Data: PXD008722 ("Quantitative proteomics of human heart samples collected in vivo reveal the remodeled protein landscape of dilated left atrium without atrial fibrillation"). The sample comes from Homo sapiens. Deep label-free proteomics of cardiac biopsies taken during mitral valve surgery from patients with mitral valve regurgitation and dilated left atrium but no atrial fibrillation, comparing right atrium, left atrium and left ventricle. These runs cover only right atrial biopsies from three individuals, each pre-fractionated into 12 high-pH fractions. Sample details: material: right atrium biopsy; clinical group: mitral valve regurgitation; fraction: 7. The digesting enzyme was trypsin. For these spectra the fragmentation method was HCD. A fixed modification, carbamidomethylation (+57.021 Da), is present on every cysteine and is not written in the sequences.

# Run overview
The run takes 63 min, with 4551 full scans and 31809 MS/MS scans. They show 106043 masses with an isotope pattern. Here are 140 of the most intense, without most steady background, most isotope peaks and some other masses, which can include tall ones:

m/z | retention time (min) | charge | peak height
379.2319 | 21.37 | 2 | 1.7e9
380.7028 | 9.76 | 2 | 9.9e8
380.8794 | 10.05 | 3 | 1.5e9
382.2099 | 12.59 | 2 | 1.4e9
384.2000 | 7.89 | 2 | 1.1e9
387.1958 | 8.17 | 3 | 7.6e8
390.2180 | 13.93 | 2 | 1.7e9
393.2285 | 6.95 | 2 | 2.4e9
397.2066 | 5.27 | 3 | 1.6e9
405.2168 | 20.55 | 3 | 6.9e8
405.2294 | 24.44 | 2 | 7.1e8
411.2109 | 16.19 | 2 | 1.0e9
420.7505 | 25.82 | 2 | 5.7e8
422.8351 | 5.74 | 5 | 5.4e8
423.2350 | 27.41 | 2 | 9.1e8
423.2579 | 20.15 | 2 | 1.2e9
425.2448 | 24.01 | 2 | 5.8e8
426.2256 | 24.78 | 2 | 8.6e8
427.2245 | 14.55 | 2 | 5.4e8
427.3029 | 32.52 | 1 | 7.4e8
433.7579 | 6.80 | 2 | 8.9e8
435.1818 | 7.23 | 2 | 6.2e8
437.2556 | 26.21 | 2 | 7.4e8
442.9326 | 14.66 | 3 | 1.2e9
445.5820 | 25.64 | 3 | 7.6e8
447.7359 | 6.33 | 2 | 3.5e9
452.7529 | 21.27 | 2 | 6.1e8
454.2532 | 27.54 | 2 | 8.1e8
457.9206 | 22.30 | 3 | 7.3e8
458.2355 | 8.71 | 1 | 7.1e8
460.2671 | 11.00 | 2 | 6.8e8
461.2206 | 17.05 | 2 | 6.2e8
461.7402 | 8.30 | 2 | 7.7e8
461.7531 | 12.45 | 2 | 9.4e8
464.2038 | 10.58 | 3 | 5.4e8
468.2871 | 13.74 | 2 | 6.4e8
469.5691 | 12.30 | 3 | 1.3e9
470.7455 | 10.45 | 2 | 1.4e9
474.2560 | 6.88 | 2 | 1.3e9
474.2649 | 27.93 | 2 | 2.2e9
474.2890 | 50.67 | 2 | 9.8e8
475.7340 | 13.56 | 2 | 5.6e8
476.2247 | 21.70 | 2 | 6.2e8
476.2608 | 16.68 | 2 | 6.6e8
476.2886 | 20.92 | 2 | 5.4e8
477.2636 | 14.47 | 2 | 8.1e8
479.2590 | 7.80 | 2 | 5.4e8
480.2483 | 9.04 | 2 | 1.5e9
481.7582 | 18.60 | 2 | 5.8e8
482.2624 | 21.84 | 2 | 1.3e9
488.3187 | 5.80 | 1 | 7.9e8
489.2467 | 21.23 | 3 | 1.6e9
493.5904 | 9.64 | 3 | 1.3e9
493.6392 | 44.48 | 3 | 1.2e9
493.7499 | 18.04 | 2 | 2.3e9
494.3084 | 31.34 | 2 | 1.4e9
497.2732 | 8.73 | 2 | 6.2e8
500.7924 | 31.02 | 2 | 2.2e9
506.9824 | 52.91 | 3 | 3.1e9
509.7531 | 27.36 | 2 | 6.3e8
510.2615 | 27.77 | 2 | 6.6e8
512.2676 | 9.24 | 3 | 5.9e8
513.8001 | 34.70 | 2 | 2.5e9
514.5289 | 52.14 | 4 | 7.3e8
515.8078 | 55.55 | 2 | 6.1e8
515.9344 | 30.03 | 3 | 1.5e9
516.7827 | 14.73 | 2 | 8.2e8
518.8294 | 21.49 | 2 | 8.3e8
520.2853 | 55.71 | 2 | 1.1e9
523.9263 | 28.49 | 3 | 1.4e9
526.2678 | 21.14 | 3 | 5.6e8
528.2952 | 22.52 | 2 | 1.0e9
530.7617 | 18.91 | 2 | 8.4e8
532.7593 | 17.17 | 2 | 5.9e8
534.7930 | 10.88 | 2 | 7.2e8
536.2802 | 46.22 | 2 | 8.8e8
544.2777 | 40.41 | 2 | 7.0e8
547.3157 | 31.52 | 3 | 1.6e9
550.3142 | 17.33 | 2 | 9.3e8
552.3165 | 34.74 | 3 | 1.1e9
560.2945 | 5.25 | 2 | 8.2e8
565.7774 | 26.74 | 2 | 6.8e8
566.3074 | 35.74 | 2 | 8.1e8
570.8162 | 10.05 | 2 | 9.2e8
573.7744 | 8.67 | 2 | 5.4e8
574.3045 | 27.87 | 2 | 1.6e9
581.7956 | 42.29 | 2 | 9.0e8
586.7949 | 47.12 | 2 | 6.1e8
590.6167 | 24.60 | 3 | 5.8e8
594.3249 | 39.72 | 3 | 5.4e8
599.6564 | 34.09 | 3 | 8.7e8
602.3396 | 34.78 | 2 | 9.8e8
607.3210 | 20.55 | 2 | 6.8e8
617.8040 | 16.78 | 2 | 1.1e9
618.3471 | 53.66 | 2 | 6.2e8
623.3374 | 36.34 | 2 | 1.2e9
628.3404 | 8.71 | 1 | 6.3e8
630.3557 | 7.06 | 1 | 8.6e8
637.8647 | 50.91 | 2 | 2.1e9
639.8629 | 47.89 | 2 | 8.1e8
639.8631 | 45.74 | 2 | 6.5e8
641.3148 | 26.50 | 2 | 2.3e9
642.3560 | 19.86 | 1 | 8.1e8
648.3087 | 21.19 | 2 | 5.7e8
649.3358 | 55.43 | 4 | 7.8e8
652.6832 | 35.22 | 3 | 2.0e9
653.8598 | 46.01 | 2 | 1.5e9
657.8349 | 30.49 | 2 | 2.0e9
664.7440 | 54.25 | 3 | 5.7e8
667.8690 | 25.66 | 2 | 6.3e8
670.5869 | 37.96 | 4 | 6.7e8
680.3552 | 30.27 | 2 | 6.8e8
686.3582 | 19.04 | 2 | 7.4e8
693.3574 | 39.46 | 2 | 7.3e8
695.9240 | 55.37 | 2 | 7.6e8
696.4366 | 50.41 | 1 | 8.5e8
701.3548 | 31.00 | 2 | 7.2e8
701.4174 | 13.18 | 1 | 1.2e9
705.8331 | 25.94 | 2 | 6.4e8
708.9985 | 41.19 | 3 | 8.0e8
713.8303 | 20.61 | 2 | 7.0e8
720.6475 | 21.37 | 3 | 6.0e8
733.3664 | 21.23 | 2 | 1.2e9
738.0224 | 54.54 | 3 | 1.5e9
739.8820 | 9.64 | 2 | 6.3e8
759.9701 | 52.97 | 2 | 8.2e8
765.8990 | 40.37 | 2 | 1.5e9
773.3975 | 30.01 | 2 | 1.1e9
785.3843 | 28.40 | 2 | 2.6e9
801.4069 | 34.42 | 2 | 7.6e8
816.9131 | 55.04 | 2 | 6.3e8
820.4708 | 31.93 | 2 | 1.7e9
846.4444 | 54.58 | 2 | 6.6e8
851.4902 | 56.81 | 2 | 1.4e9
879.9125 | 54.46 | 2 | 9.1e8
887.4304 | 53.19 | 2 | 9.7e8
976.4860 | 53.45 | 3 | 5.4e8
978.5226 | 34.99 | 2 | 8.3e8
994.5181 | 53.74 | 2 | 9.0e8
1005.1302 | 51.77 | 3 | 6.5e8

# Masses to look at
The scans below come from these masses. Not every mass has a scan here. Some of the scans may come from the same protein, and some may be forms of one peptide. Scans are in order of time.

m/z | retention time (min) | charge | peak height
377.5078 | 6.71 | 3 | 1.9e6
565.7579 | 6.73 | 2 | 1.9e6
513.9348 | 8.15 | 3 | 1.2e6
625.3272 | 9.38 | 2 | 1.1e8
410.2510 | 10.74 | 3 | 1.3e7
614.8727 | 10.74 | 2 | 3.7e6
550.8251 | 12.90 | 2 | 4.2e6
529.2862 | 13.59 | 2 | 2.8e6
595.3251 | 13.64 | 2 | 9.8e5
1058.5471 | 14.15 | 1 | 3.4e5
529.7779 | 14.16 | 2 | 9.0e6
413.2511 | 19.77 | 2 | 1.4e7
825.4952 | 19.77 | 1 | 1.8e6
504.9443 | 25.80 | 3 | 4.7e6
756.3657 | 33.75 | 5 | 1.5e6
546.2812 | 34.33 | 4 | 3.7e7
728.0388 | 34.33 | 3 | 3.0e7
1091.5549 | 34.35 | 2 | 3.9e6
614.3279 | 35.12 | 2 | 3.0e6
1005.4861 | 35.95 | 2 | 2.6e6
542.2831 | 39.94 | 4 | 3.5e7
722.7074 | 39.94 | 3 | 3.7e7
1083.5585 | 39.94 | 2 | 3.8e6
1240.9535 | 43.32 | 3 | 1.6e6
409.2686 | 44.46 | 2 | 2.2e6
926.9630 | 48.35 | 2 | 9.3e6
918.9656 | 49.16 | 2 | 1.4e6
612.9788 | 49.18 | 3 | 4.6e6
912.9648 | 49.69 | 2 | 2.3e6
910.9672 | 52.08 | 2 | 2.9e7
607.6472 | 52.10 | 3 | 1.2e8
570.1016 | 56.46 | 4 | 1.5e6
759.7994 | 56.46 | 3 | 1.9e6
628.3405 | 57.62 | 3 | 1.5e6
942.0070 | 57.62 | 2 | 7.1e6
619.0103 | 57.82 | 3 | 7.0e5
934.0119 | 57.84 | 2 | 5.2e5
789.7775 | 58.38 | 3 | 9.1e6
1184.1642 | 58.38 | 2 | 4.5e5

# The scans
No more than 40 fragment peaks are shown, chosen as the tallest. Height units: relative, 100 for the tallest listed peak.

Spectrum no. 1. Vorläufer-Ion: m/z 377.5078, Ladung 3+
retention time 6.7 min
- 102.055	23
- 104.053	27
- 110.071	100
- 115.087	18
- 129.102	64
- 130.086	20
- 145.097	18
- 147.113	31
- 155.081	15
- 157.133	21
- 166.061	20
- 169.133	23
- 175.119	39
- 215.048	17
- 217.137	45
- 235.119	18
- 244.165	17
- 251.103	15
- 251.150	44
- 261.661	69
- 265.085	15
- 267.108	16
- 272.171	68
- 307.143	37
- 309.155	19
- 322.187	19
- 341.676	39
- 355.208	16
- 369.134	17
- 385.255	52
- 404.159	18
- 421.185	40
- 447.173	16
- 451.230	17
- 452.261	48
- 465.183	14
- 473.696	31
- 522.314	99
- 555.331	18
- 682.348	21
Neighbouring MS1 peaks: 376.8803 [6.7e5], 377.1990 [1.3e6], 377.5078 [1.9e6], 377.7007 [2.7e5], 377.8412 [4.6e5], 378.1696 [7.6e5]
Matches:
1) AIHEQMNCK [99%]
From: RanBP-type and C3HC4-type zinc finger-containing protein 1 (RBCK1, Q9BYM8)
Explained peaks:
110.071  immonium H
129.102  y1-H2O
421.185  y3
307.143  y2
147.113  y1
473.696  y7²⁺
104.053  immonium M
102.055  immonium E
157.133  a2
130.086  y1-NH3
322.187  b3
404.159  y3-NH3
451.230  b4
465.183  y7-NH3²⁺

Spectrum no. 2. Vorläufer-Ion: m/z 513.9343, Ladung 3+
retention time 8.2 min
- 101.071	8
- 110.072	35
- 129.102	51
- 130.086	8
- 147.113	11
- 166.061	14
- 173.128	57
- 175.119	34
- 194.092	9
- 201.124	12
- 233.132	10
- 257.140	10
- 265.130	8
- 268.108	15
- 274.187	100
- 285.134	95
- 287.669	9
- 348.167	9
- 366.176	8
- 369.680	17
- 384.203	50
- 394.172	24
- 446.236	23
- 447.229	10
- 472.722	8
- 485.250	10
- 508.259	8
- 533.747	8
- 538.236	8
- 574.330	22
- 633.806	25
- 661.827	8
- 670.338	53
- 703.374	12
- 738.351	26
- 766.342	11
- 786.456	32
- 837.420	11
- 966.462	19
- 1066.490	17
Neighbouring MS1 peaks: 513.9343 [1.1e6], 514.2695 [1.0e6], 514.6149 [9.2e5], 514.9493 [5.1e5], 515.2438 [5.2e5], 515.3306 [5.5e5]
Matches:
1) TVHREDVEKGDVR [99%]
From: Xin actin-binding repeat-containing protein 2 (XIRP2, A4UGR9)
Explained peaks:
274.187  y2
173.128  a2
670.338  y11²⁺
110.072  immonium H
175.119  y1
738.351  b6
633.806  b11²⁺
446.236  y4
574.330  y5
966.462  b8
369.680  b6²⁺
703.374  y6
201.124  b2
837.420  b7
447.229  y11³⁺
287.669  y5²⁺
538.236  int. HRED
508.259  parent-NH3³⁺
661.827  y11-NH3²⁺

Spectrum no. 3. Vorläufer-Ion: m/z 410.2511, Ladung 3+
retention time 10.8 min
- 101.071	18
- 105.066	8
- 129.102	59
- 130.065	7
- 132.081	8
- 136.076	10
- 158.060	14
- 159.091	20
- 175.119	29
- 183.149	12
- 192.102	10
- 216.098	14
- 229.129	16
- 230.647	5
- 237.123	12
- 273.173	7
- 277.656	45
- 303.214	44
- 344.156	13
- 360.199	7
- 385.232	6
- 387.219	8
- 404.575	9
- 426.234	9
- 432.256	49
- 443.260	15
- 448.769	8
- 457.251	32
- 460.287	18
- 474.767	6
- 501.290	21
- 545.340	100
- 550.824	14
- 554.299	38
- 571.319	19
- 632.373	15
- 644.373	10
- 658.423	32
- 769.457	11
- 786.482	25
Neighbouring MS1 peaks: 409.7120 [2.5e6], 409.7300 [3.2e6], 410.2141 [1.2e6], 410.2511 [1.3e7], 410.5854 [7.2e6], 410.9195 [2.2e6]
Matches:
1) KVSQQILEKR [99%]
From: Complex I assembly factor ACAD9, mitochondrial (ACAD9, Q9H845)
Explained peaks:
545.340  y4
432.256  y3
303.214  y2
658.423  y5
175.119  y1
786.482  y6
501.290  y8²⁺
571.319  b5
101.071  immonium Q
443.260  b4
216.098  int. SQ
550.824  y9²⁺
344.156  int. SQQ
769.457  y6-NH3
426.234  b4-NH3
404.575  parent-NH3³⁺
448.769  y7-H2O²⁺
273.173  y4²⁺
385.232  y6-NH3²⁺

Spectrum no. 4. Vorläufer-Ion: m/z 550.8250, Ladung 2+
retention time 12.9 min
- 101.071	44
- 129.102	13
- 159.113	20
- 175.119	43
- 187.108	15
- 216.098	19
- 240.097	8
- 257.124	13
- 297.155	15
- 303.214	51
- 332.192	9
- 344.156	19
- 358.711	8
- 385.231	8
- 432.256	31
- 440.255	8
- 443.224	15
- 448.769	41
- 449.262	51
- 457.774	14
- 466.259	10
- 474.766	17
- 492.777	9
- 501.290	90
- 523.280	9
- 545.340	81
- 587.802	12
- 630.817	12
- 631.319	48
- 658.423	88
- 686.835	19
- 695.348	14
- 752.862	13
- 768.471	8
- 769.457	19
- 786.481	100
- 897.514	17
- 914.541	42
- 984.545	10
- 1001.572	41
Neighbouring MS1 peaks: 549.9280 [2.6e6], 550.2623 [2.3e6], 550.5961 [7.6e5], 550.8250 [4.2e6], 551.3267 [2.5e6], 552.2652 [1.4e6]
Relative to scan 3, this peptide measures about 128.10 Da lighter. Recurring here: scan 3's y1, y2, y3, y4, y5, y6 and y8²⁺. Moved by the same mass: that scan's b5 to 443.224 (b4 here).
Matches:
1) VSQQILEKR [99%]
From: Complex I assembly factor ACAD9, mitochondrial (ACAD9, Q9H845)
Explained peaks:
786.481  y6
501.290  y8²⁺
658.423  y5
545.340  y4
303.214  y2
449.262  y7-NH3²⁺
101.071  immonium Q
175.119  y1
914.541  y7
1001.572  y8
448.769  y7-H2O²⁺
432.256  y3
159.113  a2
216.098  int. SQ
769.457  y6-NH3
344.156  int. SQQ
897.514  y7-NH3
443.224  b4
297.155  b3-H2O
187.108  b2
457.774  y7²⁺
257.124  int. QQ
984.545  y8-NH3
492.777  y8-NH3²⁺
768.471  y6-H2O
385.231  y6-NH3²⁺

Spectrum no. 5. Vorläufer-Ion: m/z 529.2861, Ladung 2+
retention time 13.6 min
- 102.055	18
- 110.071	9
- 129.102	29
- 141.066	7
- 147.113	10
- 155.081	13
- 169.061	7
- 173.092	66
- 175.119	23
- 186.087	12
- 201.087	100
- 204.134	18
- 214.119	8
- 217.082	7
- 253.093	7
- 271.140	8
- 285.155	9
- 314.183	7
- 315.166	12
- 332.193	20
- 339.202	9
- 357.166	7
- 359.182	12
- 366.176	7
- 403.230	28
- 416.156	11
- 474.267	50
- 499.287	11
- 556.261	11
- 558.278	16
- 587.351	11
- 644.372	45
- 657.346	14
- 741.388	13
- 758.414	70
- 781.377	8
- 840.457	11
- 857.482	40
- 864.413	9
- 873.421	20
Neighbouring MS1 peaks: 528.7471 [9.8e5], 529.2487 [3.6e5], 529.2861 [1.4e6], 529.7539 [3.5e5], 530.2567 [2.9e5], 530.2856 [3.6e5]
Matches:
1) AEVNGLAAQGK [99%]
From: Fructose-bisphosphate aldolase C (ALDOC, P09972)
Explained peaks:
201.087  b2
758.414  y8
173.092  a2
474.267  y5
644.372  y7
857.482  y9
129.102  y1-H2O
403.230  y4
332.193  y3
102.055  immonium E
204.134  y2
741.388  y8-NH3
315.166  y3-NH3
186.087  int. QG
840.457  y9-NH3
587.351  y6
147.113  y1
285.155  int. NGL
214.119  int. VN
271.140  int. VNG
314.183  y3-H2O

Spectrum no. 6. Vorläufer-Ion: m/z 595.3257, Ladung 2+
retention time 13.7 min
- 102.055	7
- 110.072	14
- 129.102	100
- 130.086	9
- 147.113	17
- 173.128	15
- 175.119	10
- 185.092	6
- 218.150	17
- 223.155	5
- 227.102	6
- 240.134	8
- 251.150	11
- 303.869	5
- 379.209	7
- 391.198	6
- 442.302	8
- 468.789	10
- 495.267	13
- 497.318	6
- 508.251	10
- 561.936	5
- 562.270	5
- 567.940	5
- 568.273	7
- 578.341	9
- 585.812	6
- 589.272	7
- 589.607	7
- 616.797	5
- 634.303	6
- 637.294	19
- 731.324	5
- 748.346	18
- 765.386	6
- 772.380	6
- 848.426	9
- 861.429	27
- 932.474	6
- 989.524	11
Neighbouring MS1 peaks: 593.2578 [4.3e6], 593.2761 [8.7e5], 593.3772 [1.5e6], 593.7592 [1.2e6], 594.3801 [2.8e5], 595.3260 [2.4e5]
Matches:
1) SLKLNTAEDAK [99%]
From: Ran GTPase-activating protein 1 (RANGAP1, P46060)
Explained peaks:
129.102  y1-H2O
861.429  y8
748.346  y7
218.150  y2
147.113  y1
173.128  a2
495.267  y9²⁺
989.524  y9
130.086  y1-NH3
442.302  b4
102.055  immonium E
634.303  y6
731.324  y7-NH3

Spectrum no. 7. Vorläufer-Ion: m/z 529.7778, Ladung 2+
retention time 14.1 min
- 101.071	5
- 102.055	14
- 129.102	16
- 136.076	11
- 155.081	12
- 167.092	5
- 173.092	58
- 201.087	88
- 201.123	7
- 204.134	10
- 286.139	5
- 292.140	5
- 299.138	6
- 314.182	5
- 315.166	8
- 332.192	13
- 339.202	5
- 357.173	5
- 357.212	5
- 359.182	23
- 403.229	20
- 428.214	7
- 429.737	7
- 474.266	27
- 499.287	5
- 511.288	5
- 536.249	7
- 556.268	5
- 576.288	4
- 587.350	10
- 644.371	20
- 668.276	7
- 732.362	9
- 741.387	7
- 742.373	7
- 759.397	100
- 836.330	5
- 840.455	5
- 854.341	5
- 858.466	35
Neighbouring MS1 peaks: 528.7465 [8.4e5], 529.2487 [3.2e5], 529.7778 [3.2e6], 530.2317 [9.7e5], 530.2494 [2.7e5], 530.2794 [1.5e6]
Compared with scan 5, the neutral mass is about 0.98 Da heavier. The peaks in common include that scan's b2, y2, y3, y4, y5, y6 and y7. Moved by the same mass: that scan's y8 to 759.397, y9 to 858.466.
Matches:
1) AEVN[Deamidated]GLAAQGK [99%]
From: Fructose-bisphosphate aldolase C (ALDOC, P09972)
Explained peaks:
759.397  y8
201.087  b2
173.092  a2
858.466  y9
474.266  y5
403.229  y4
644.371  y7
129.102  y1-H2O
102.055  immonium E
332.192  y3
204.134  y2
587.350  y6
315.166  y3-NH3
742.373  y8-NH3
429.737  y9²⁺
286.139  int. N[Deamidated]GL
314.182  y3-H2O
101.071  immonium Q

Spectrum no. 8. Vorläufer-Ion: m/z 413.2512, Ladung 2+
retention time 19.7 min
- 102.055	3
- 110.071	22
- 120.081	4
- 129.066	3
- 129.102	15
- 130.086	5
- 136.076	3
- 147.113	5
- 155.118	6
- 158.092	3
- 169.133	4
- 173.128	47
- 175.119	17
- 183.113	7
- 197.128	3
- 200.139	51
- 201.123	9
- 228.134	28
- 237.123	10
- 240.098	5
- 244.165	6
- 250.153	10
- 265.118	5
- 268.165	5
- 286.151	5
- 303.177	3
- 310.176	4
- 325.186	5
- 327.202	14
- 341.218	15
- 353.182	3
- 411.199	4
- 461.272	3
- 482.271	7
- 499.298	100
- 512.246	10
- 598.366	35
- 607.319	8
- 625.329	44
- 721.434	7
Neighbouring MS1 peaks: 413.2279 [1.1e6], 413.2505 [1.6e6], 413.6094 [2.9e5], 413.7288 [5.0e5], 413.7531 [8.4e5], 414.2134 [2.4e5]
Matches:
1) NLVPVQR [90%]
From: Nuclear autoantigen Sp-100 (SP100, P23497) (or a close relative)
Explained peaks:
499.298  y4
200.139  a2
598.366  y5
228.134  b2
175.119  y1
327.202  b3
250.153  y4²⁺
482.271  y4-NH3
286.151  y2-NH3
325.186  int. PVQ
169.133  int. VP-CO
310.176  b3-NH3
303.177  y2
158.092  y1-NH3
197.128  int. VP

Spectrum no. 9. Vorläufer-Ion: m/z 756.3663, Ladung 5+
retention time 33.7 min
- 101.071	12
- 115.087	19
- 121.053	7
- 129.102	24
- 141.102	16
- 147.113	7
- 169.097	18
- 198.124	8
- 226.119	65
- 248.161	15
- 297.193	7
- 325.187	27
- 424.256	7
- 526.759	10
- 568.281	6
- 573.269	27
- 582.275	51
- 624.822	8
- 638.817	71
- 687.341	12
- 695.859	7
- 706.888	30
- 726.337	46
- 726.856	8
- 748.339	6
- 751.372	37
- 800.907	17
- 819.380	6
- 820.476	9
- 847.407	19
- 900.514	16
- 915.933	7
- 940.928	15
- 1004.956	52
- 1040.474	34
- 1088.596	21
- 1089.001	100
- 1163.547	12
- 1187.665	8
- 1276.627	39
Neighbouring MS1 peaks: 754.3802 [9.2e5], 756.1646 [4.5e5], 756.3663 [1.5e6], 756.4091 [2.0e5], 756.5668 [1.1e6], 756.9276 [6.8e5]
Matches: unidentified

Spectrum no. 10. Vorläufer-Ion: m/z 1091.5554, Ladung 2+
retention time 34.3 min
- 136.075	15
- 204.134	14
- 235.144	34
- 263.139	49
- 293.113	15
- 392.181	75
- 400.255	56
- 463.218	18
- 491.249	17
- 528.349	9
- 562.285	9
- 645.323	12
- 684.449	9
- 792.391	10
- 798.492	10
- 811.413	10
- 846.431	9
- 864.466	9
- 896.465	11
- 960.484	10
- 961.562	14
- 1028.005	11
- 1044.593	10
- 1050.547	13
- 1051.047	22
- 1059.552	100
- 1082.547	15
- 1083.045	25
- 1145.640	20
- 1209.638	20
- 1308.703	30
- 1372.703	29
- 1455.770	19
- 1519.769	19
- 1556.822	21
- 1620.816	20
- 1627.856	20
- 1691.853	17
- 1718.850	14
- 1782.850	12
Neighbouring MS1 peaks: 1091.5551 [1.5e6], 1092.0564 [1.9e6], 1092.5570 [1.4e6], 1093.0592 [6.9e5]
Matches:
1) VYEVATFYTM[Oxidation]YNRKPVGK [99%]
From: NADH dehydrogenase [ubiquinone] flavoprotein 2, mitochondrial (NDUFV2, P19404)
Explained peaks:
1059.552  parent-CH4SO²⁺
392.181  b3
400.255  y4
263.139  b2
235.144  a2
1308.703  y11-CH4SO
1372.703  y11
1083.045  parent-NH3²⁺
1556.822  y13-CH4SO
1145.640  y10-CH4SO
1209.638  y10
1627.856  y14-CH4SO
1620.816  y13
1519.769  y12
1455.770  y12-CH4SO
463.218  int. YEVA
1691.853  y14
491.249  b4
293.113  int. YE
1082.547  parent-H2O²⁺
136.075  immonium Y
961.562  y8
1718.850  b14-CH4SO
204.134  y2
1782.850  b14
645.323  b6-H2O
792.391  b7-H2O
960.484  y16²⁺
1044.593  y9-CH4SO
798.492  y7
562.285  b5
528.349  y5
684.449  y6
846.431  y14²⁺

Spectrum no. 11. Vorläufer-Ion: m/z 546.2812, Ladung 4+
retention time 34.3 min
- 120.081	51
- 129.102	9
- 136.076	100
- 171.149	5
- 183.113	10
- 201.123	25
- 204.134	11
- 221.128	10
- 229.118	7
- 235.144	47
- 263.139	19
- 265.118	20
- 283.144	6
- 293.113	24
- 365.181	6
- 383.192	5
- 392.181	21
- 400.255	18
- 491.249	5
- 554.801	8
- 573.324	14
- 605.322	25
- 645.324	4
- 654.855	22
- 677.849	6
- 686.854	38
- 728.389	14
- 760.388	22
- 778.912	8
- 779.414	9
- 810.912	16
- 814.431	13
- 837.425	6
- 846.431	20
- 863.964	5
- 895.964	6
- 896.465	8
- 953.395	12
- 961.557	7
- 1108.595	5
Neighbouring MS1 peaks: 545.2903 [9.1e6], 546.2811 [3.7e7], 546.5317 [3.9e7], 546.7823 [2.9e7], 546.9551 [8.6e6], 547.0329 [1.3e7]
The same neutral mass as scan 10, at another charge and at about the same time. Shared peaks include that scan's b2, b3, b4, y2, y4, y8 and y14²⁺.
Matches:
1) VYEVATFYTM[Oxidation]YNRKPVGK [99%]
From: NADH dehydrogenase [ubiquinone] flavoprotein 2, mitochondrial (NDUFV2, P19404)
Explained peaks:
136.076  immonium Y
120.081  immonium F
235.144  a2
686.854  y11²⁺
605.322  y10²⁺
201.123  int. EV-CO
293.113  int. YE
654.855  y11-CH4SO²⁺
760.388  y12²⁺
392.181  b3
265.118  int. YT
846.431  y14²⁺
263.139  b2
400.255  y4
810.912  y13²⁺
573.324  y10-CH4SO²⁺
728.389  y12-CH4SO²⁺
814.431  y14-CH4SO²⁺
204.134  y2
779.414  y13-CH4SO²⁺ isotope
129.102  y1-H2O
778.912  y13-CH4SO²⁺
554.801  y9²⁺
896.465  y15²⁺ isotope
229.118  int. EV
961.557  y8
895.964  y15²⁺
837.425  y14-H2O²⁺
677.849  y11-H2O²⁺
491.249  b4
1108.595  y9
863.964  y15-CH4SO²⁺
645.324  b6-H2O

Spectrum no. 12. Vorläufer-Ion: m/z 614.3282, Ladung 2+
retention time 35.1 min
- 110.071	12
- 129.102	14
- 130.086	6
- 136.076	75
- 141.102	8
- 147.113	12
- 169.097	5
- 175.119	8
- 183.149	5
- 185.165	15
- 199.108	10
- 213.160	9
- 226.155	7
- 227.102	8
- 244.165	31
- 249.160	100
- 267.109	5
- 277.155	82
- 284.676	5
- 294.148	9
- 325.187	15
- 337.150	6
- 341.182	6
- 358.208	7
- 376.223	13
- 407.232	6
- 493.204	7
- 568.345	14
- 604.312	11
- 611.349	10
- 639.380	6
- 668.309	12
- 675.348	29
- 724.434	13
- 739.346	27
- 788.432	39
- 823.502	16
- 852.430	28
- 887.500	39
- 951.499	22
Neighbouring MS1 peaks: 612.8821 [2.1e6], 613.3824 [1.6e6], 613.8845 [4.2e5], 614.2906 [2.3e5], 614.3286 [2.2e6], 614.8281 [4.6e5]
Matches:
1) YLVLANM[Oxidation]LM[Oxidation]K [99%]
From: COP9 signalosome complex subunit 2 (COPS2, P61201)
Explained peaks:
249.160  a2
277.155  b2
136.076  immonium Y
887.500  y8-CH4SO
788.432  y7-CH4SO
675.348  y6-CH4SO
852.430  y7
739.346  y6
951.499  y8
185.165  int. LV-CO
129.102  y1-H2O
376.223  b3
147.113  y1
668.309  y5
604.312  y5-CH4SO
213.160  int. LV
294.148  y2
358.208  b3-H2O
407.232  y3
130.086  y1-NH3

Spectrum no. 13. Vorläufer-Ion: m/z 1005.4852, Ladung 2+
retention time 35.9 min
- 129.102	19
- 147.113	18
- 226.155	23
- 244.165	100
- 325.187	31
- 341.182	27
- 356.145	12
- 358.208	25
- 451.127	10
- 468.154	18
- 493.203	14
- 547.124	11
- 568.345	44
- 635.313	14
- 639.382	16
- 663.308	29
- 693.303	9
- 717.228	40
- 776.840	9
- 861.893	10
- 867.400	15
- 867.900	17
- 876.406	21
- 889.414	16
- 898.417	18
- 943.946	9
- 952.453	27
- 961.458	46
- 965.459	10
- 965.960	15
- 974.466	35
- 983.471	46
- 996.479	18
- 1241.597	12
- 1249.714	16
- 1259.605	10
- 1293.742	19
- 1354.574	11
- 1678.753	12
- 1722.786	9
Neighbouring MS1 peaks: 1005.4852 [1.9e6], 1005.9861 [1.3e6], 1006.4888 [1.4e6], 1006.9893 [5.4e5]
Matches: no peptide assigned

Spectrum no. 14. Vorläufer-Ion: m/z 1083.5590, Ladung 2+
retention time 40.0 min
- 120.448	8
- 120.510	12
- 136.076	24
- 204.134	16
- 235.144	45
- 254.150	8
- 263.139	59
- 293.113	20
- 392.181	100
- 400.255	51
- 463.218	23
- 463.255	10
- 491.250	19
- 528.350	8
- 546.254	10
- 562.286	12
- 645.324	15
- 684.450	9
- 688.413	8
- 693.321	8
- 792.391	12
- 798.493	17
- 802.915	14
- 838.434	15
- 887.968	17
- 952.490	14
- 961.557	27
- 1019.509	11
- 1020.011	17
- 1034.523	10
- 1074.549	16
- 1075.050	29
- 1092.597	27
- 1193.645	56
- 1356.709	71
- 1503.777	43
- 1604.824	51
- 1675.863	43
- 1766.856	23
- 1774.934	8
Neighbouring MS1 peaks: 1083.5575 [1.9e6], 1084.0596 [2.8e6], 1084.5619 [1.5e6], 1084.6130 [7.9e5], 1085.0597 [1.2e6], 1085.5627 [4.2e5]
Compared with scan 11, the neutral mass is about 15.99 Da lighter. Shared peaks include scan 11's b2, b3, b4, y2, y4 and y8. Moved by the same mass, divided by the ion's charge: that scan's y9 to 1092.597, y13²⁺ to 802.915, y14²⁺ to 838.434, y15²⁺ to 887.968.
Matches:
1) VYEVATFYTMYNRKPVGK [99%]
From: NADH dehydrogenase [ubiquinone] flavoprotein 2, mitochondrial (NDUFV2, P19404)
Explained peaks:
392.181  b3
1356.709  y11
263.139  b2
1193.645  y10
400.255  y4
1604.824  y13
235.144  a2
1675.863  y14
1503.777  y12
1075.050  parent-NH3²⁺
961.557  y8
1092.597  y9
136.076  immonium Y
1766.856  b14
463.218  int. YEVA
293.113  int. YE
491.250  b4
798.493  y7
887.968  y15²⁺
204.134  y2
1074.549  parent-H2O²⁺
838.434  y14²⁺
645.324  b6-H2O
802.915  y13²⁺
952.490  y16²⁺
562.286  b5
792.391  b7-H2O
463.255  a4
684.450  y6
528.350  y5
1774.934  y15
254.150  int. PVG

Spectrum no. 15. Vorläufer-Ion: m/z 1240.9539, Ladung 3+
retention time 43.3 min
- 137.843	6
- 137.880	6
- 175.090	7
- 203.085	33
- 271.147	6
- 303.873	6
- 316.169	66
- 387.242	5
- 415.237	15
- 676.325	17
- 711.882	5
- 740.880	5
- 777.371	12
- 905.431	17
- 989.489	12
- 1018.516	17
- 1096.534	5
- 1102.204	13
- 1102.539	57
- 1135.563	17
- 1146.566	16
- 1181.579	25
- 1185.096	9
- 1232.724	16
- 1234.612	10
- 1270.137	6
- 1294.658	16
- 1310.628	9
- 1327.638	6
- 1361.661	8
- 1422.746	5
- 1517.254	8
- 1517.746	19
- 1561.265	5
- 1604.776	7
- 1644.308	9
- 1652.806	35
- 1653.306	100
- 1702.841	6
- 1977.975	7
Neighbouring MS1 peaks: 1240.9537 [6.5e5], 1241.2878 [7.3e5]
Matches:
1) AMIVPSSPSKTPEEVSTPAEEEKLYLQTPTSSER as its M+2 isotope [90%]
From: Ankyrin-2 (ANK2, Q01484)
Explained peaks:
1653.306  y30²⁺ isotope
316.169  b3
1652.806  y30²⁺
203.085  b2
1181.579  y10
1517.746  y27²⁺ isotope
676.325  y6
1018.516  y9
905.431  y8
1294.658  y11
415.237  b4
777.371  y7
989.489  y17²⁺
1234.612  parent-NH3³⁺
1310.628  y23²⁺
1517.254  y27²⁺
1977.975  y17
175.090  a2
711.882  y12²⁺
387.242  a4
1422.746  y12

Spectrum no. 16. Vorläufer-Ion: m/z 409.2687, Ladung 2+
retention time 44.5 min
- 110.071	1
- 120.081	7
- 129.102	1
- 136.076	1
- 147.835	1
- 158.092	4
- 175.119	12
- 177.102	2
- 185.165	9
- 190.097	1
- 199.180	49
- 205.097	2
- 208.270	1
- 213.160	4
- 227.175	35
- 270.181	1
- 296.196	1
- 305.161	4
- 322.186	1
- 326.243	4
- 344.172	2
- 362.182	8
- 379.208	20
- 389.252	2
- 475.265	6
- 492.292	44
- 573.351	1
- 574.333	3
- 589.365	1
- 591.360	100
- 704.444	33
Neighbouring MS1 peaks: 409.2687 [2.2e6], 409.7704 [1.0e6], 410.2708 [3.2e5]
Matches:
1) ILVLGFR [99%]
From: Neutral alpha-glucosidase C (GANC, Q8TET4)
Explained peaks:
591.360  y5
199.180  a2
492.292  y4
227.175  b2
704.444  y6
379.208  y3
175.119  y1
185.165  int. LV-CO
362.182  y3-NH3
120.081  immonium F
475.265  y4-NH3
213.160  int. LV
158.092  y1-NH3
305.161  y2-NH3
326.243  b3
574.333  y5-NH3
177.102  int. GF-CO
205.097  int. GF
270.181  int. VLG
322.186  y2

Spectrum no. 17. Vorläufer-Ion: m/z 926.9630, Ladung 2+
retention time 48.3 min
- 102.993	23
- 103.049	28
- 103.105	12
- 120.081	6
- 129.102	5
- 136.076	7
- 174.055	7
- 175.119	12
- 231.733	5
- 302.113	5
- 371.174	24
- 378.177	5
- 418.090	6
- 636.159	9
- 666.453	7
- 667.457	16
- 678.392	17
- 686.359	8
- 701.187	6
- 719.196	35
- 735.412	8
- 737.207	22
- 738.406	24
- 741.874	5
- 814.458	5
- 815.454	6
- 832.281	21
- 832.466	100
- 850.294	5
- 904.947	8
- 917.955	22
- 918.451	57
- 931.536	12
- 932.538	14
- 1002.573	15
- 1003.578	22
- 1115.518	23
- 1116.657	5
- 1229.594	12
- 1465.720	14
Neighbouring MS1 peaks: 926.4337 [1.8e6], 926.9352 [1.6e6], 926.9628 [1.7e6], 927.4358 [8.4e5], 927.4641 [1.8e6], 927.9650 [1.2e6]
Matches:
1) CPLPRPW[Dioxidation]ALTFSYGR [35%]
From: Fructose-bisphosphate aldolase C (ALDOC, P09972), if the peptide is right
Explained peaks:
918.451  parent-NH3²⁺
371.174  b3
1115.518  y9-NH3
917.955  parent-H2O²⁺
1465.720  y12-NH3
175.119  y1
1229.594  y10
136.076  immonium Y
120.081  immonium F
378.177  y3-NH3
741.874  y12²⁺

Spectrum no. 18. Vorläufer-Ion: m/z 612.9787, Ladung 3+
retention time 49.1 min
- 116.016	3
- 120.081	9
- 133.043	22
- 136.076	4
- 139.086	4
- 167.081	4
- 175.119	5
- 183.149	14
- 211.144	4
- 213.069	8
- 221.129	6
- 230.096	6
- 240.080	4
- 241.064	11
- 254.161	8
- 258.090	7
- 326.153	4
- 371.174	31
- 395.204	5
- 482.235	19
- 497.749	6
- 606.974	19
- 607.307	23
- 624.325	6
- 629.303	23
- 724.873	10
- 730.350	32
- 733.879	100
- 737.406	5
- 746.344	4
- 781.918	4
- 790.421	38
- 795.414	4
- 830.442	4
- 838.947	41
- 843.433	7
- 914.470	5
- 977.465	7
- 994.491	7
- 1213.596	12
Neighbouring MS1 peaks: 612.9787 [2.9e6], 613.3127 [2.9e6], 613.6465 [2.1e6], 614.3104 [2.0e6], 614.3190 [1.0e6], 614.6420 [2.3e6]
Matches:
1) CPLPRPW[Oxidation]ALTFSYGR [65%]
2) CPLPRP[Oxidation]WALTFSYGR [10%]
From: Fructose-bisphosphate aldolase C (ALDOC, P09972), if the peptide is right
Explained peaks (first sequence):
733.879  y12²⁺
838.947  y14²⁺
790.421  y13²⁺
730.350  y6
371.174  b3
607.307  y10²⁺
629.303  y5
133.043  a1
482.235  y4
606.974  parent-H2O³⁺
183.149  int. PL-CO
1213.596  y10
724.873  y12-H2O²⁺
120.081  immonium F
254.161  int. PR
977.465  b8-NH3
843.433  y7
994.491  b8
258.090  b2
230.096  a2
624.325  b5
497.749  b8²⁺
175.119  y1
737.406  int. PRPW[Oxidation]AL
914.470  y8
395.204  y3
136.076  immonium Y
211.144  int. PL
830.442  y14-NH3²⁺
240.080  b2-H2O

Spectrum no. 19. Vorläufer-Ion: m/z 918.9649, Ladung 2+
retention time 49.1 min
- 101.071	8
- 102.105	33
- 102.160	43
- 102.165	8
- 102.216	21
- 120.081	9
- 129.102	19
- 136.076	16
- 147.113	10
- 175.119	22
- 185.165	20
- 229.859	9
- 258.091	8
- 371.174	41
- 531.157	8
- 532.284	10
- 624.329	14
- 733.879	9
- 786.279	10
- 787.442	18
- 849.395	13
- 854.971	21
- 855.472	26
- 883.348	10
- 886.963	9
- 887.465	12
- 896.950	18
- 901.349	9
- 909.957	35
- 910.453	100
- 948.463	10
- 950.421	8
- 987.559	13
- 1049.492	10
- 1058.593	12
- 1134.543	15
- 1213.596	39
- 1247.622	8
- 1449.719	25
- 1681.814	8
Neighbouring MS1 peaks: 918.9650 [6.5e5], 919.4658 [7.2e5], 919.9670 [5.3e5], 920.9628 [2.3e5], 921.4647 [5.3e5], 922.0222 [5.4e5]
Matches:
1) CPLPRPW[Oxidation]ALTFSYGR [35%]
From: Fructose-bisphosphate aldolase C (ALDOC, P09972), if the peptide is right
Explained peaks:
910.453  parent-NH3²⁺
371.174  b3
1213.596  y10
909.957  parent-H2O²⁺
1449.719  y12-NH3
175.119  y1
136.076  immonium Y
624.329  b5
120.081  immonium F
733.879  y12²⁺
258.091  b2

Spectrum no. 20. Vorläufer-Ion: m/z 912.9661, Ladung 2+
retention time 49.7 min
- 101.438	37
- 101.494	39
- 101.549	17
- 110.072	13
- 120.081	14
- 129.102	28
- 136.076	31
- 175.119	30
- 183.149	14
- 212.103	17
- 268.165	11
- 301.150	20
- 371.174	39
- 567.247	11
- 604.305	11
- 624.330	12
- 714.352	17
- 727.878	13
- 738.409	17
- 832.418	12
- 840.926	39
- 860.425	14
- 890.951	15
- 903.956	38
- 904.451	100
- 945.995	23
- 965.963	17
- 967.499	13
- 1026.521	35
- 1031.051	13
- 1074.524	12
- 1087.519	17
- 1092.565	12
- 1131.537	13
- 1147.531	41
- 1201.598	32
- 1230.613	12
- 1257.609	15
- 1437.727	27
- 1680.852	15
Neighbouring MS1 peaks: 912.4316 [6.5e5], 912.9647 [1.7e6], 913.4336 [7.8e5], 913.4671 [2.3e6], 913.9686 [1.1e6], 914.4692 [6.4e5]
Matches:
1) CPLPRPW[Trp->Kynurenin]ALTFSYGR [35%]
From: Fructose-bisphosphate aldolase C (ALDOC, P09972), if the peptide is right
Explained peaks:
904.451  parent-NH3²⁺
371.174  b3
903.956  parent-H2O²⁺
1201.598  y10
136.076  immonium Y
175.119  y1
1437.727  y12-NH3
1087.519  y9-NH3
120.081  immonium F
727.878  y12²⁺
624.330  b5

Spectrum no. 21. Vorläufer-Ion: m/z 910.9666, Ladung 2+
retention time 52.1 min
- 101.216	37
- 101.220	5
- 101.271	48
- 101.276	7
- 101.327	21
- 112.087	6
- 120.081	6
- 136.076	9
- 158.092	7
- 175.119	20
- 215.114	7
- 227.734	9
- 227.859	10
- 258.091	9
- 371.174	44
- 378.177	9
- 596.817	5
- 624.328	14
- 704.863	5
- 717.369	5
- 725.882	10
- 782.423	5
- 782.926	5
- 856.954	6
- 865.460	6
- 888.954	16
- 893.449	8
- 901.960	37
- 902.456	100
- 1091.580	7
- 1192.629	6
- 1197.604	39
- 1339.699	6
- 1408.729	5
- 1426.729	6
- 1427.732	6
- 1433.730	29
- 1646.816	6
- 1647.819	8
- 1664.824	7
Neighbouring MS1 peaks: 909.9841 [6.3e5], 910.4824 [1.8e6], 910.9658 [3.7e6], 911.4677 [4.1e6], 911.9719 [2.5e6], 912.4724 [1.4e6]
Matches:
1) CPLPRPWALTFSYGR [99%]
From: Fructose-bisphosphate aldolase C (ALDOC, P09972)
Explained peaks:
902.456  parent-NH3²⁺
371.174  b3
1197.604  y10
901.960  parent-H2O²⁺
1433.730  y12-NH3
175.119  y1
624.328  b5
725.882  y12²⁺
378.177  y3-NH3
136.076  immonium Y
258.091  b2
1647.819  b14 isotope
215.114  y2-NH3
158.092  y1-NH3
1091.580  b9
1192.629  b10
1646.816  b14
112.087  immonium R-NH3
1339.699  b11
120.081  immonium F
1427.732  b12 isotope
1426.729  b12
782.926  y13²⁺ isotope
717.369  y12-NH3²⁺
596.817  b10²⁺
704.863  b12-H2O²⁺
782.423  y13²⁺
1408.729  b12-H2O

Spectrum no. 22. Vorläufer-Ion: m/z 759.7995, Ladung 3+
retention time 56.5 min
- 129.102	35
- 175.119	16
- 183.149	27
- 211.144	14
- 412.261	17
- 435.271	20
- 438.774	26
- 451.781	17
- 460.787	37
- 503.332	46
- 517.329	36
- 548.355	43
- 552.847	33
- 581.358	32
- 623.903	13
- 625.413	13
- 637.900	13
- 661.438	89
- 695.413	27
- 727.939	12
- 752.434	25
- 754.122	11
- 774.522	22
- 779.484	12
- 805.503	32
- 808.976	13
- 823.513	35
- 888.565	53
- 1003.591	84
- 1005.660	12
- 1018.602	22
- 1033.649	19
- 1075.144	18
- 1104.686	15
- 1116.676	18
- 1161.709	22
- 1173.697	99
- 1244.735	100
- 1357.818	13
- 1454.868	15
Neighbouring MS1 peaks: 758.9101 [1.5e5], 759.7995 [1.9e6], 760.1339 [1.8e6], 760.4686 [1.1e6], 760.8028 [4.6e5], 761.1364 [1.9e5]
Matches:
1) KINRLPTPIAGLDNIILFLR [99%]
From: LIM and calponin homology domains-containing protein 1 (LIMCH1, Q9UPQ0)
Explained peaks:
1244.735  y11
1173.697  y10
661.438  y5
1003.591  y8
888.565  y7
548.355  y4
460.787  b8²⁺
517.329  b9²⁺
823.513  b7
552.847  b10²⁺
805.503  b7-H2O
581.358  b11²⁺
183.149  int. LP-CO
695.413  b13²⁺
752.434  b14²⁺
1018.602  y18²⁺
774.522  y6
1161.709  b11
435.271  y3
1033.649  b9
1075.144  y19²⁺
1116.676  y9
412.261  b7²⁺
451.781  b8-H2O²⁺
175.119  y1
1454.868  y13
1104.686  b10
211.144  int. LP
1357.818  y12
637.900  b12²⁺
625.413  b5
808.976  b15²⁺
727.939  y13²⁺
1005.660  a9
754.122  parent-NH3³⁺

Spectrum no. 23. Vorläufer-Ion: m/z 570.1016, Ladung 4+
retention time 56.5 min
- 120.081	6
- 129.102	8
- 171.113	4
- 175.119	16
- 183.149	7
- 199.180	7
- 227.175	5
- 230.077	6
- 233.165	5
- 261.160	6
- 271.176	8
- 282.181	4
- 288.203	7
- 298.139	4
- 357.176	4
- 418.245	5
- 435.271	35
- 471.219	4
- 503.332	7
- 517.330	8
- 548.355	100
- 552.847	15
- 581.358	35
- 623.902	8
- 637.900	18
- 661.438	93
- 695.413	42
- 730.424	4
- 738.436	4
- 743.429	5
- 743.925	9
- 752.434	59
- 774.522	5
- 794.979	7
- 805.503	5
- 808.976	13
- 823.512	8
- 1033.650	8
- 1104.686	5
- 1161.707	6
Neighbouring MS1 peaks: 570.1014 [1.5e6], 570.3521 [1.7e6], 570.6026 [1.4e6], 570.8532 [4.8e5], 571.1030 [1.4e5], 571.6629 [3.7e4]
The same neutral mass as scan 22, at another charge and at about the same time. The peaks in common include scan 22's b13²⁺, b14²⁺, b15²⁺, y1, y3, y4, y5 and y6.
Matches:
1) KINRLPTPIAGLDNIILFLR [99%]
From: LIM and calponin homology domains-containing protein 1 (LIMCH1, Q9UPQ0)
Explained peaks:
548.355  y4
661.438  y5
752.434  b14²⁺
695.413  b13²⁺
581.358  b11²⁺
435.271  y3
637.900  b12²⁺
175.119  y1
552.847  b10²⁺
808.976  b15²⁺
743.925  b14-NH3²⁺
517.330  b9²⁺
271.176  y2-NH3
823.512  b7
1033.650  b9
199.180  int. II-CO
288.203  y2
120.081  immonium F
230.077  int. DN
261.160  int. LF
1161.707  b11
774.522  y6
1104.686  b10
805.503  b7-H2O
743.429  b14-H2O²⁺
227.175  int. II
233.165  int. LF-CO
418.245  y3-NH3
357.176  int. AGLD
171.113  int. GL
282.181  int. PIA

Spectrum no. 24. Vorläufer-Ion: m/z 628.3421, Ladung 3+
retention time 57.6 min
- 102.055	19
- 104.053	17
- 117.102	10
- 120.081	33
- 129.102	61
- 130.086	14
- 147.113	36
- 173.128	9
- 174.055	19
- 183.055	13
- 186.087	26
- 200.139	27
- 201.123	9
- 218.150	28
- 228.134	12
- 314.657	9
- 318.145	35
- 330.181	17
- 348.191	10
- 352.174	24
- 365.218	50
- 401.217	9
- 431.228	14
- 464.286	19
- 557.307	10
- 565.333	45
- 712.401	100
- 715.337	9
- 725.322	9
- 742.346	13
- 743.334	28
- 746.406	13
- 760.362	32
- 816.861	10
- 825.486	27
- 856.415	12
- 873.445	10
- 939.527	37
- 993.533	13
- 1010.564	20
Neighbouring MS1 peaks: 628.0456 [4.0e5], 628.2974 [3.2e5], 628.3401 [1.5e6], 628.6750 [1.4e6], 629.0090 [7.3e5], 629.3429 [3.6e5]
Matches:
1) VW[Dioxidation]ITNGGLANIFTVFAK [90%]
From: Complex I assembly factor ACAD9, mitochondrial (ACAD9, Q9H845)
Explained peaks:
712.401  y6
129.102  y1-H2O
365.218  y3
565.333  y5
939.527  y8
147.113  y1
318.145  b2
120.081  immonium F
760.362  b7
743.334  b7-NH3
218.150  y2
200.139  y2-H2O
825.486  y7
186.087  int. AN
1010.564  y9
464.286  y4
130.086  y1-NH3
431.228  b3
742.346  b7-H2O
993.533  y9-NH3
228.134  int. NI
856.415  b8-NH3
348.191  y3-NH3
873.445  b8
201.123  y2-NH3

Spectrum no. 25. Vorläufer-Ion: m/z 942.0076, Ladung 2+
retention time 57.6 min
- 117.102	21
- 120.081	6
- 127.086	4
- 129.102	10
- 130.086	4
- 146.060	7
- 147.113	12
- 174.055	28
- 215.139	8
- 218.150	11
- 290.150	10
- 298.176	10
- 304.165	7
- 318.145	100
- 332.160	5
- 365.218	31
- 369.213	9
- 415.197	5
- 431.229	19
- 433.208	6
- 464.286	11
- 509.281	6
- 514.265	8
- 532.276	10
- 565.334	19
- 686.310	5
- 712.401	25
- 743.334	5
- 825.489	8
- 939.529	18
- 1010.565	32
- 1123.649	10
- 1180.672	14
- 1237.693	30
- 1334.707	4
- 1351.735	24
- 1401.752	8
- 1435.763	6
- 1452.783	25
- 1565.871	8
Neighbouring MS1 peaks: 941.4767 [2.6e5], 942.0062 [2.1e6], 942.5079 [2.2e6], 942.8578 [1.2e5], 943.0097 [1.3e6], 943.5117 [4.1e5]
Same neutral mass as scan 24, at another charge and at about the same time. Recurring here: that scan's y2, y3, y4, y5, y6, y7, y8 and y9.
Matches:
1) VW[Dioxidation]ITNGGLANIFTVFAK [90%]
From: Complex I assembly factor ACAD9, mitochondrial (ACAD9, Q9H845)
Explained peaks:
318.145  b2
1010.565  y9
365.218  y3
1237.693  y12
712.401  y6
1452.783  y14
1351.735  y13
431.229  b3
565.334  y5
939.529  y8
1180.672  y11
147.113  y1
464.286  y4
218.150  y2
129.102  y1-H2O
290.150  a2
532.276  b4
1123.649  y10
215.139  int. IT
1565.871  y15
825.489  y7
514.265  b4-H2O
304.165  int. W[Dioxidation]I-CO
120.081  immonium F
433.208  int. W[Dioxidation]IT
1435.763  y14-NH3
686.310  b6-NH3
332.160  int. W[Dioxidation]I
743.334  b7-NH3
415.197  int. W[Dioxidation]IT-H2O
130.086  y1-NH3
1334.707  y13-NH3

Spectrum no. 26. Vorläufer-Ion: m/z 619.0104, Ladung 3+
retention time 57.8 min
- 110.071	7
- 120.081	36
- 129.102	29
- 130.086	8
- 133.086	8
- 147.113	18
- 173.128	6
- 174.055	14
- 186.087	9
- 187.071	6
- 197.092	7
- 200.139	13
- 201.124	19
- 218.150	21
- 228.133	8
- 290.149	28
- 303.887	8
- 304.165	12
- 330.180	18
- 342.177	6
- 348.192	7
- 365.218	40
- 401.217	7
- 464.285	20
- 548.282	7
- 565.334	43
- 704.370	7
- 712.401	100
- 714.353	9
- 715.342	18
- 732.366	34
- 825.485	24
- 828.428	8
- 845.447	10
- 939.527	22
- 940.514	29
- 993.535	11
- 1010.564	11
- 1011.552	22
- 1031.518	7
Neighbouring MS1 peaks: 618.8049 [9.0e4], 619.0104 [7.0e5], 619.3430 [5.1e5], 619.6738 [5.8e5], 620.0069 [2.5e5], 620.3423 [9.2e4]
Relative to scan 25, the neutral mass is about 27.99 Da lighter. The peaks in common include scan 25's y2, y3, y4, y5, y6, y7, y8 and y9. Moved by the same mass: that scan's b2 to 290.149.
Matches:
1) VW[Trp->Kynurenin]ITNGGLANIFTVFAK [85%]
From: Complex I assembly factor ACAD9, mitochondrial (ACAD9, Q9H845)
Explained peaks:
712.401  y6
565.334  y5
365.218  y3
120.081  immonium F
732.366  b7
129.102  y1-H2O
290.149  b2
825.485  y7
939.527  y8
218.150  y2
464.285  y4
201.124  y2-NH3
715.342  b7-NH3
147.113  y1
200.139  y2-H2O
304.165  int. W[Trp->Kynurenin]I
1010.564  y9
993.535  y9-NH3
845.447  b8
714.353  b7-H2O
186.087  int. AN
130.086  y1-NH3
828.428  b8-NH3
228.133  int. NI
704.370  a7
348.192  y3-NH3
342.177  int. NGGL

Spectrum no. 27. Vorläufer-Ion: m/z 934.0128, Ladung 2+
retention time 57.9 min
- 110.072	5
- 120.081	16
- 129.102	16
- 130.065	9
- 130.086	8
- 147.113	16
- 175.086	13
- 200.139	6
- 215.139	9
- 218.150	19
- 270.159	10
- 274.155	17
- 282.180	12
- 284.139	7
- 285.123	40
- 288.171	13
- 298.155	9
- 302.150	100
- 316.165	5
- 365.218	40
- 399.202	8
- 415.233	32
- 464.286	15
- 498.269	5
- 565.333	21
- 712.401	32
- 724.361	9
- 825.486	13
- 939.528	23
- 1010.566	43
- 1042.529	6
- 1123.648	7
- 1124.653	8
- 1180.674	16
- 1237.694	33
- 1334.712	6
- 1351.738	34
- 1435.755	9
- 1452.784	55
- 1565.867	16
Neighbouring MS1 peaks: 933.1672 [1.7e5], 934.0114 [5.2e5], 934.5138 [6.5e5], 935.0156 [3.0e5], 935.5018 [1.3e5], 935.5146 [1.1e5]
Compared with scan 26, the neutral mass is about 12.00 Da heavier. Shared peaks include that scan's y2, y3, y4, y5, y6, y7, y8 and y9. Moved by the same mass: that scan's b2 to 302.150.
Matches:
1) VW[Oxidation]ITNGGLANIFTVFAK [75%]
From: Complex I assembly factor ACAD9, mitochondrial (ACAD9, Q9H845), if the peptide is right
Explained peaks:
302.150  b2
1452.784  y14
1010.566  y9
365.218  y3
1351.738  y13
1237.694  y12
712.401  y6
415.233  b3
939.528  y8
565.333  y5
218.150  y2
274.155  a2
120.081  immonium F
1565.867  y15
1180.674  y11
147.113  y1
129.102  y1-H2O
464.286  y4
288.171  int. W[Oxidation]I-CO
825.486  y7
215.139  int. IT
1435.755  y14-NH3
130.086  y1-NH3
1124.653  y10 isotope
1123.648  y10
284.139  b2-H2O
1334.712  y13-NH3
1042.529  b10
200.139  y2-H2O
498.269  b4-H2O
316.165  int. W[Oxidation]I

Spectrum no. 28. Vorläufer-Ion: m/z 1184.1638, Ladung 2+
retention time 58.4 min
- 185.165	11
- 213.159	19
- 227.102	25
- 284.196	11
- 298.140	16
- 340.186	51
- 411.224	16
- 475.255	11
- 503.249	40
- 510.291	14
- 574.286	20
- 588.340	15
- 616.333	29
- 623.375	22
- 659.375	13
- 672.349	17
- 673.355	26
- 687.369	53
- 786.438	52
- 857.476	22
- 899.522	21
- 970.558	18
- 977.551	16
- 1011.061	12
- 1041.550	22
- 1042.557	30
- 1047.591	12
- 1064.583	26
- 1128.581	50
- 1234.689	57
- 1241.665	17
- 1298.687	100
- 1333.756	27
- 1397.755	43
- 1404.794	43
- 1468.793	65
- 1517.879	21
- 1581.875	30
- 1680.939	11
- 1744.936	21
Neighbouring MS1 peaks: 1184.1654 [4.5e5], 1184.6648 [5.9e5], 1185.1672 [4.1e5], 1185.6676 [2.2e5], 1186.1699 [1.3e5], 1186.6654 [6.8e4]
Matches:
1) IVAPELYIAVGISGAIQHLAGM[Oxidation]K [99%]
From: Electron transfer flavoprotein subunit alpha, mitochondrial (ETFA, P13804)
Explained peaks:
1298.687  y13
1468.793  y15
1234.689  y13-CH4SO
687.369  int. PELYIA
786.438  b7
340.186  int. PEL
1128.581  y11
1397.755  y14
1404.794  y15-CH4SO
503.249  int. PELY
1042.557  y20²⁺
1581.875  y16
616.333  int. PELYI
1333.756  y14-CH4SO
1064.583  y11-CH4SO
227.102  int. PE
623.375  b6
1041.550  y10
899.522  b8
1744.936  y17
1517.879  y16-CH4SO
213.159  b2
970.558  b9
1241.665  y12
672.349  y6
977.551  y10-CH4SO
411.224  int. APEL
298.140  int. APE
510.291  b5
185.165  a2
1680.939  y17-CH4SO
284.196  b3

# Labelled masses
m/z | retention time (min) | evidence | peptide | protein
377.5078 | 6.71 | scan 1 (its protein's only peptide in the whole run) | AIHEQMNCK | RBCK1 (rests on one peptide)
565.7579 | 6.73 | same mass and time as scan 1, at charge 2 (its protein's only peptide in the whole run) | AIHEQMNCK | RBCK1 (rests on one peptide)
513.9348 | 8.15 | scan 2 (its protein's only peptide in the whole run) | TVHREDVEKGDVR | XIRP2 (rests on one peptide)
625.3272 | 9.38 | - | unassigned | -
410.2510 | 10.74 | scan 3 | KVSQQILEKR | ACAD9
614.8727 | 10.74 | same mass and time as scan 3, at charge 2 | KVSQQILEKR | ACAD9
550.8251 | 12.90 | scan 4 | VSQQILEKR | ACAD9
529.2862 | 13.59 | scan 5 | AEVNGLAAQGK | ALDOC
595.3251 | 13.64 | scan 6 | SLKLNTAEDAK | RANGAP1
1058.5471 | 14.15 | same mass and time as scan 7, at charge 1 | AEVN[Deamidated]GLAAQGK | ALDOC
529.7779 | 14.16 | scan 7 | AEVN[Deamidated]GLAAQGK | ALDOC
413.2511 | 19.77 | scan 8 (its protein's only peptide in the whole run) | NLVPVQR | SP100 (or a close relative) (rests on one peptide)
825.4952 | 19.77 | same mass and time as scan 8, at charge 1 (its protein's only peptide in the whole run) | NLVPVQR | SP100 (or a close relative) (rests on one peptide)
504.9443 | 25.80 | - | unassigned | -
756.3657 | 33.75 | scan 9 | unassigned | -
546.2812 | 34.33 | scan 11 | VYEVATFYTM[Oxidation]YNRKPVGK | NDUFV2
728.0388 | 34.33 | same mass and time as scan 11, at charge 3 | VYEVATFYTM[Oxidation]YNRKPVGK | NDUFV2
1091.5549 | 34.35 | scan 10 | VYEVATFYTM[Oxidation]YNRKPVGK | NDUFV2
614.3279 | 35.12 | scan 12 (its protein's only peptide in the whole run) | YLVLANM[Oxidation]LM[Oxidation]K | COPS2 (rests on one peptide)
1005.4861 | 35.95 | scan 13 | unassigned | -
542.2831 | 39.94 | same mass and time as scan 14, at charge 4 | VYEVATFYTMYNRKPVGK | NDUFV2
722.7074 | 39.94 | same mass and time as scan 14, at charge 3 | VYEVATFYTMYNRKPVGK | NDUFV2
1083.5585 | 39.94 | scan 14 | VYEVATFYTMYNRKPVGK | NDUFV2
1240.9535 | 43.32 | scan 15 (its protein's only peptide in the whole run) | AMIVPSSPSKTPEEVSTPAEEEKLYLQTPTSSER as its M+2 isotope | ANK2 (rests on one peptide)
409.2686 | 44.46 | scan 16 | ILVLGFR | GANC
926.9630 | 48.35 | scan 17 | CPLPRPW[Dioxidation]ALTFSYGR (only a guess) | ALDOC, if the peptide is right
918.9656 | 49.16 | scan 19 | CPLPRPW[Oxidation]ALTFSYGR (only a guess) | ALDOC, if the peptide is right
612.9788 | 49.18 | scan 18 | CPLPRPW[Oxidation]ALTFSYGR (uncertain) | ALDOC, if the peptide is right
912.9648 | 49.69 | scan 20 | CPLPRPW[Trp->Kynurenin]ALTFSYGR (only a guess) | ALDOC, if the peptide is right
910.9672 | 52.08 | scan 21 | CPLPRPWALTFSYGR | ALDOC
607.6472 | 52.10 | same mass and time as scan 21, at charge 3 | CPLPRPWALTFSYGR | ALDOC
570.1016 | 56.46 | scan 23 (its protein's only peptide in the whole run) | KINRLPTPIAGLDNIILFLR | LIMCH1 (rests on one peptide)
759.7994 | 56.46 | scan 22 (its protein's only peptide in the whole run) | KINRLPTPIAGLDNIILFLR | LIMCH1 (rests on one peptide)
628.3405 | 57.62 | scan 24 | VW[Dioxidation]ITNGGLANIFTVFAK | ACAD9
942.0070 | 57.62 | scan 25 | VW[Dioxidation]ITNGGLANIFTVFAK | ACAD9
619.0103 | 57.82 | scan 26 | VW[Trp->Kynurenin]ITNGGLANIFTVFAK | ACAD9
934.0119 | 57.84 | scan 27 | VW[Oxidation]ITNGGLANIFTVFAK (uncertain) | ACAD9, if the peptide is right
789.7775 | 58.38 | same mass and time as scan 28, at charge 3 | IVAPELYIAVGISGAIQHLAGM[Oxidation]K | ETFA
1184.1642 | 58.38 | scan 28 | IVAPELYIAVGISGAIQHLAGM[Oxidation]K | ETFA

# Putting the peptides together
- Scans 3, 4, 24, 25 and 26: 3 peptides of Complex I assembly factor ACAD9, mitochondrial (ACAD9, Q9H845). These scans cover residues 212-228 and 600-609 of its 621 residues. Scan 27 may belong here too.
- Scans 5, 7 and 21: 2 peptides of Fructose-bisphosphate aldolase C (ALDOC, P09972). These scans cover residues 290-304 and 332-342 of its 364 residues. Scans 17, 18, 19 and 20 may belong here too.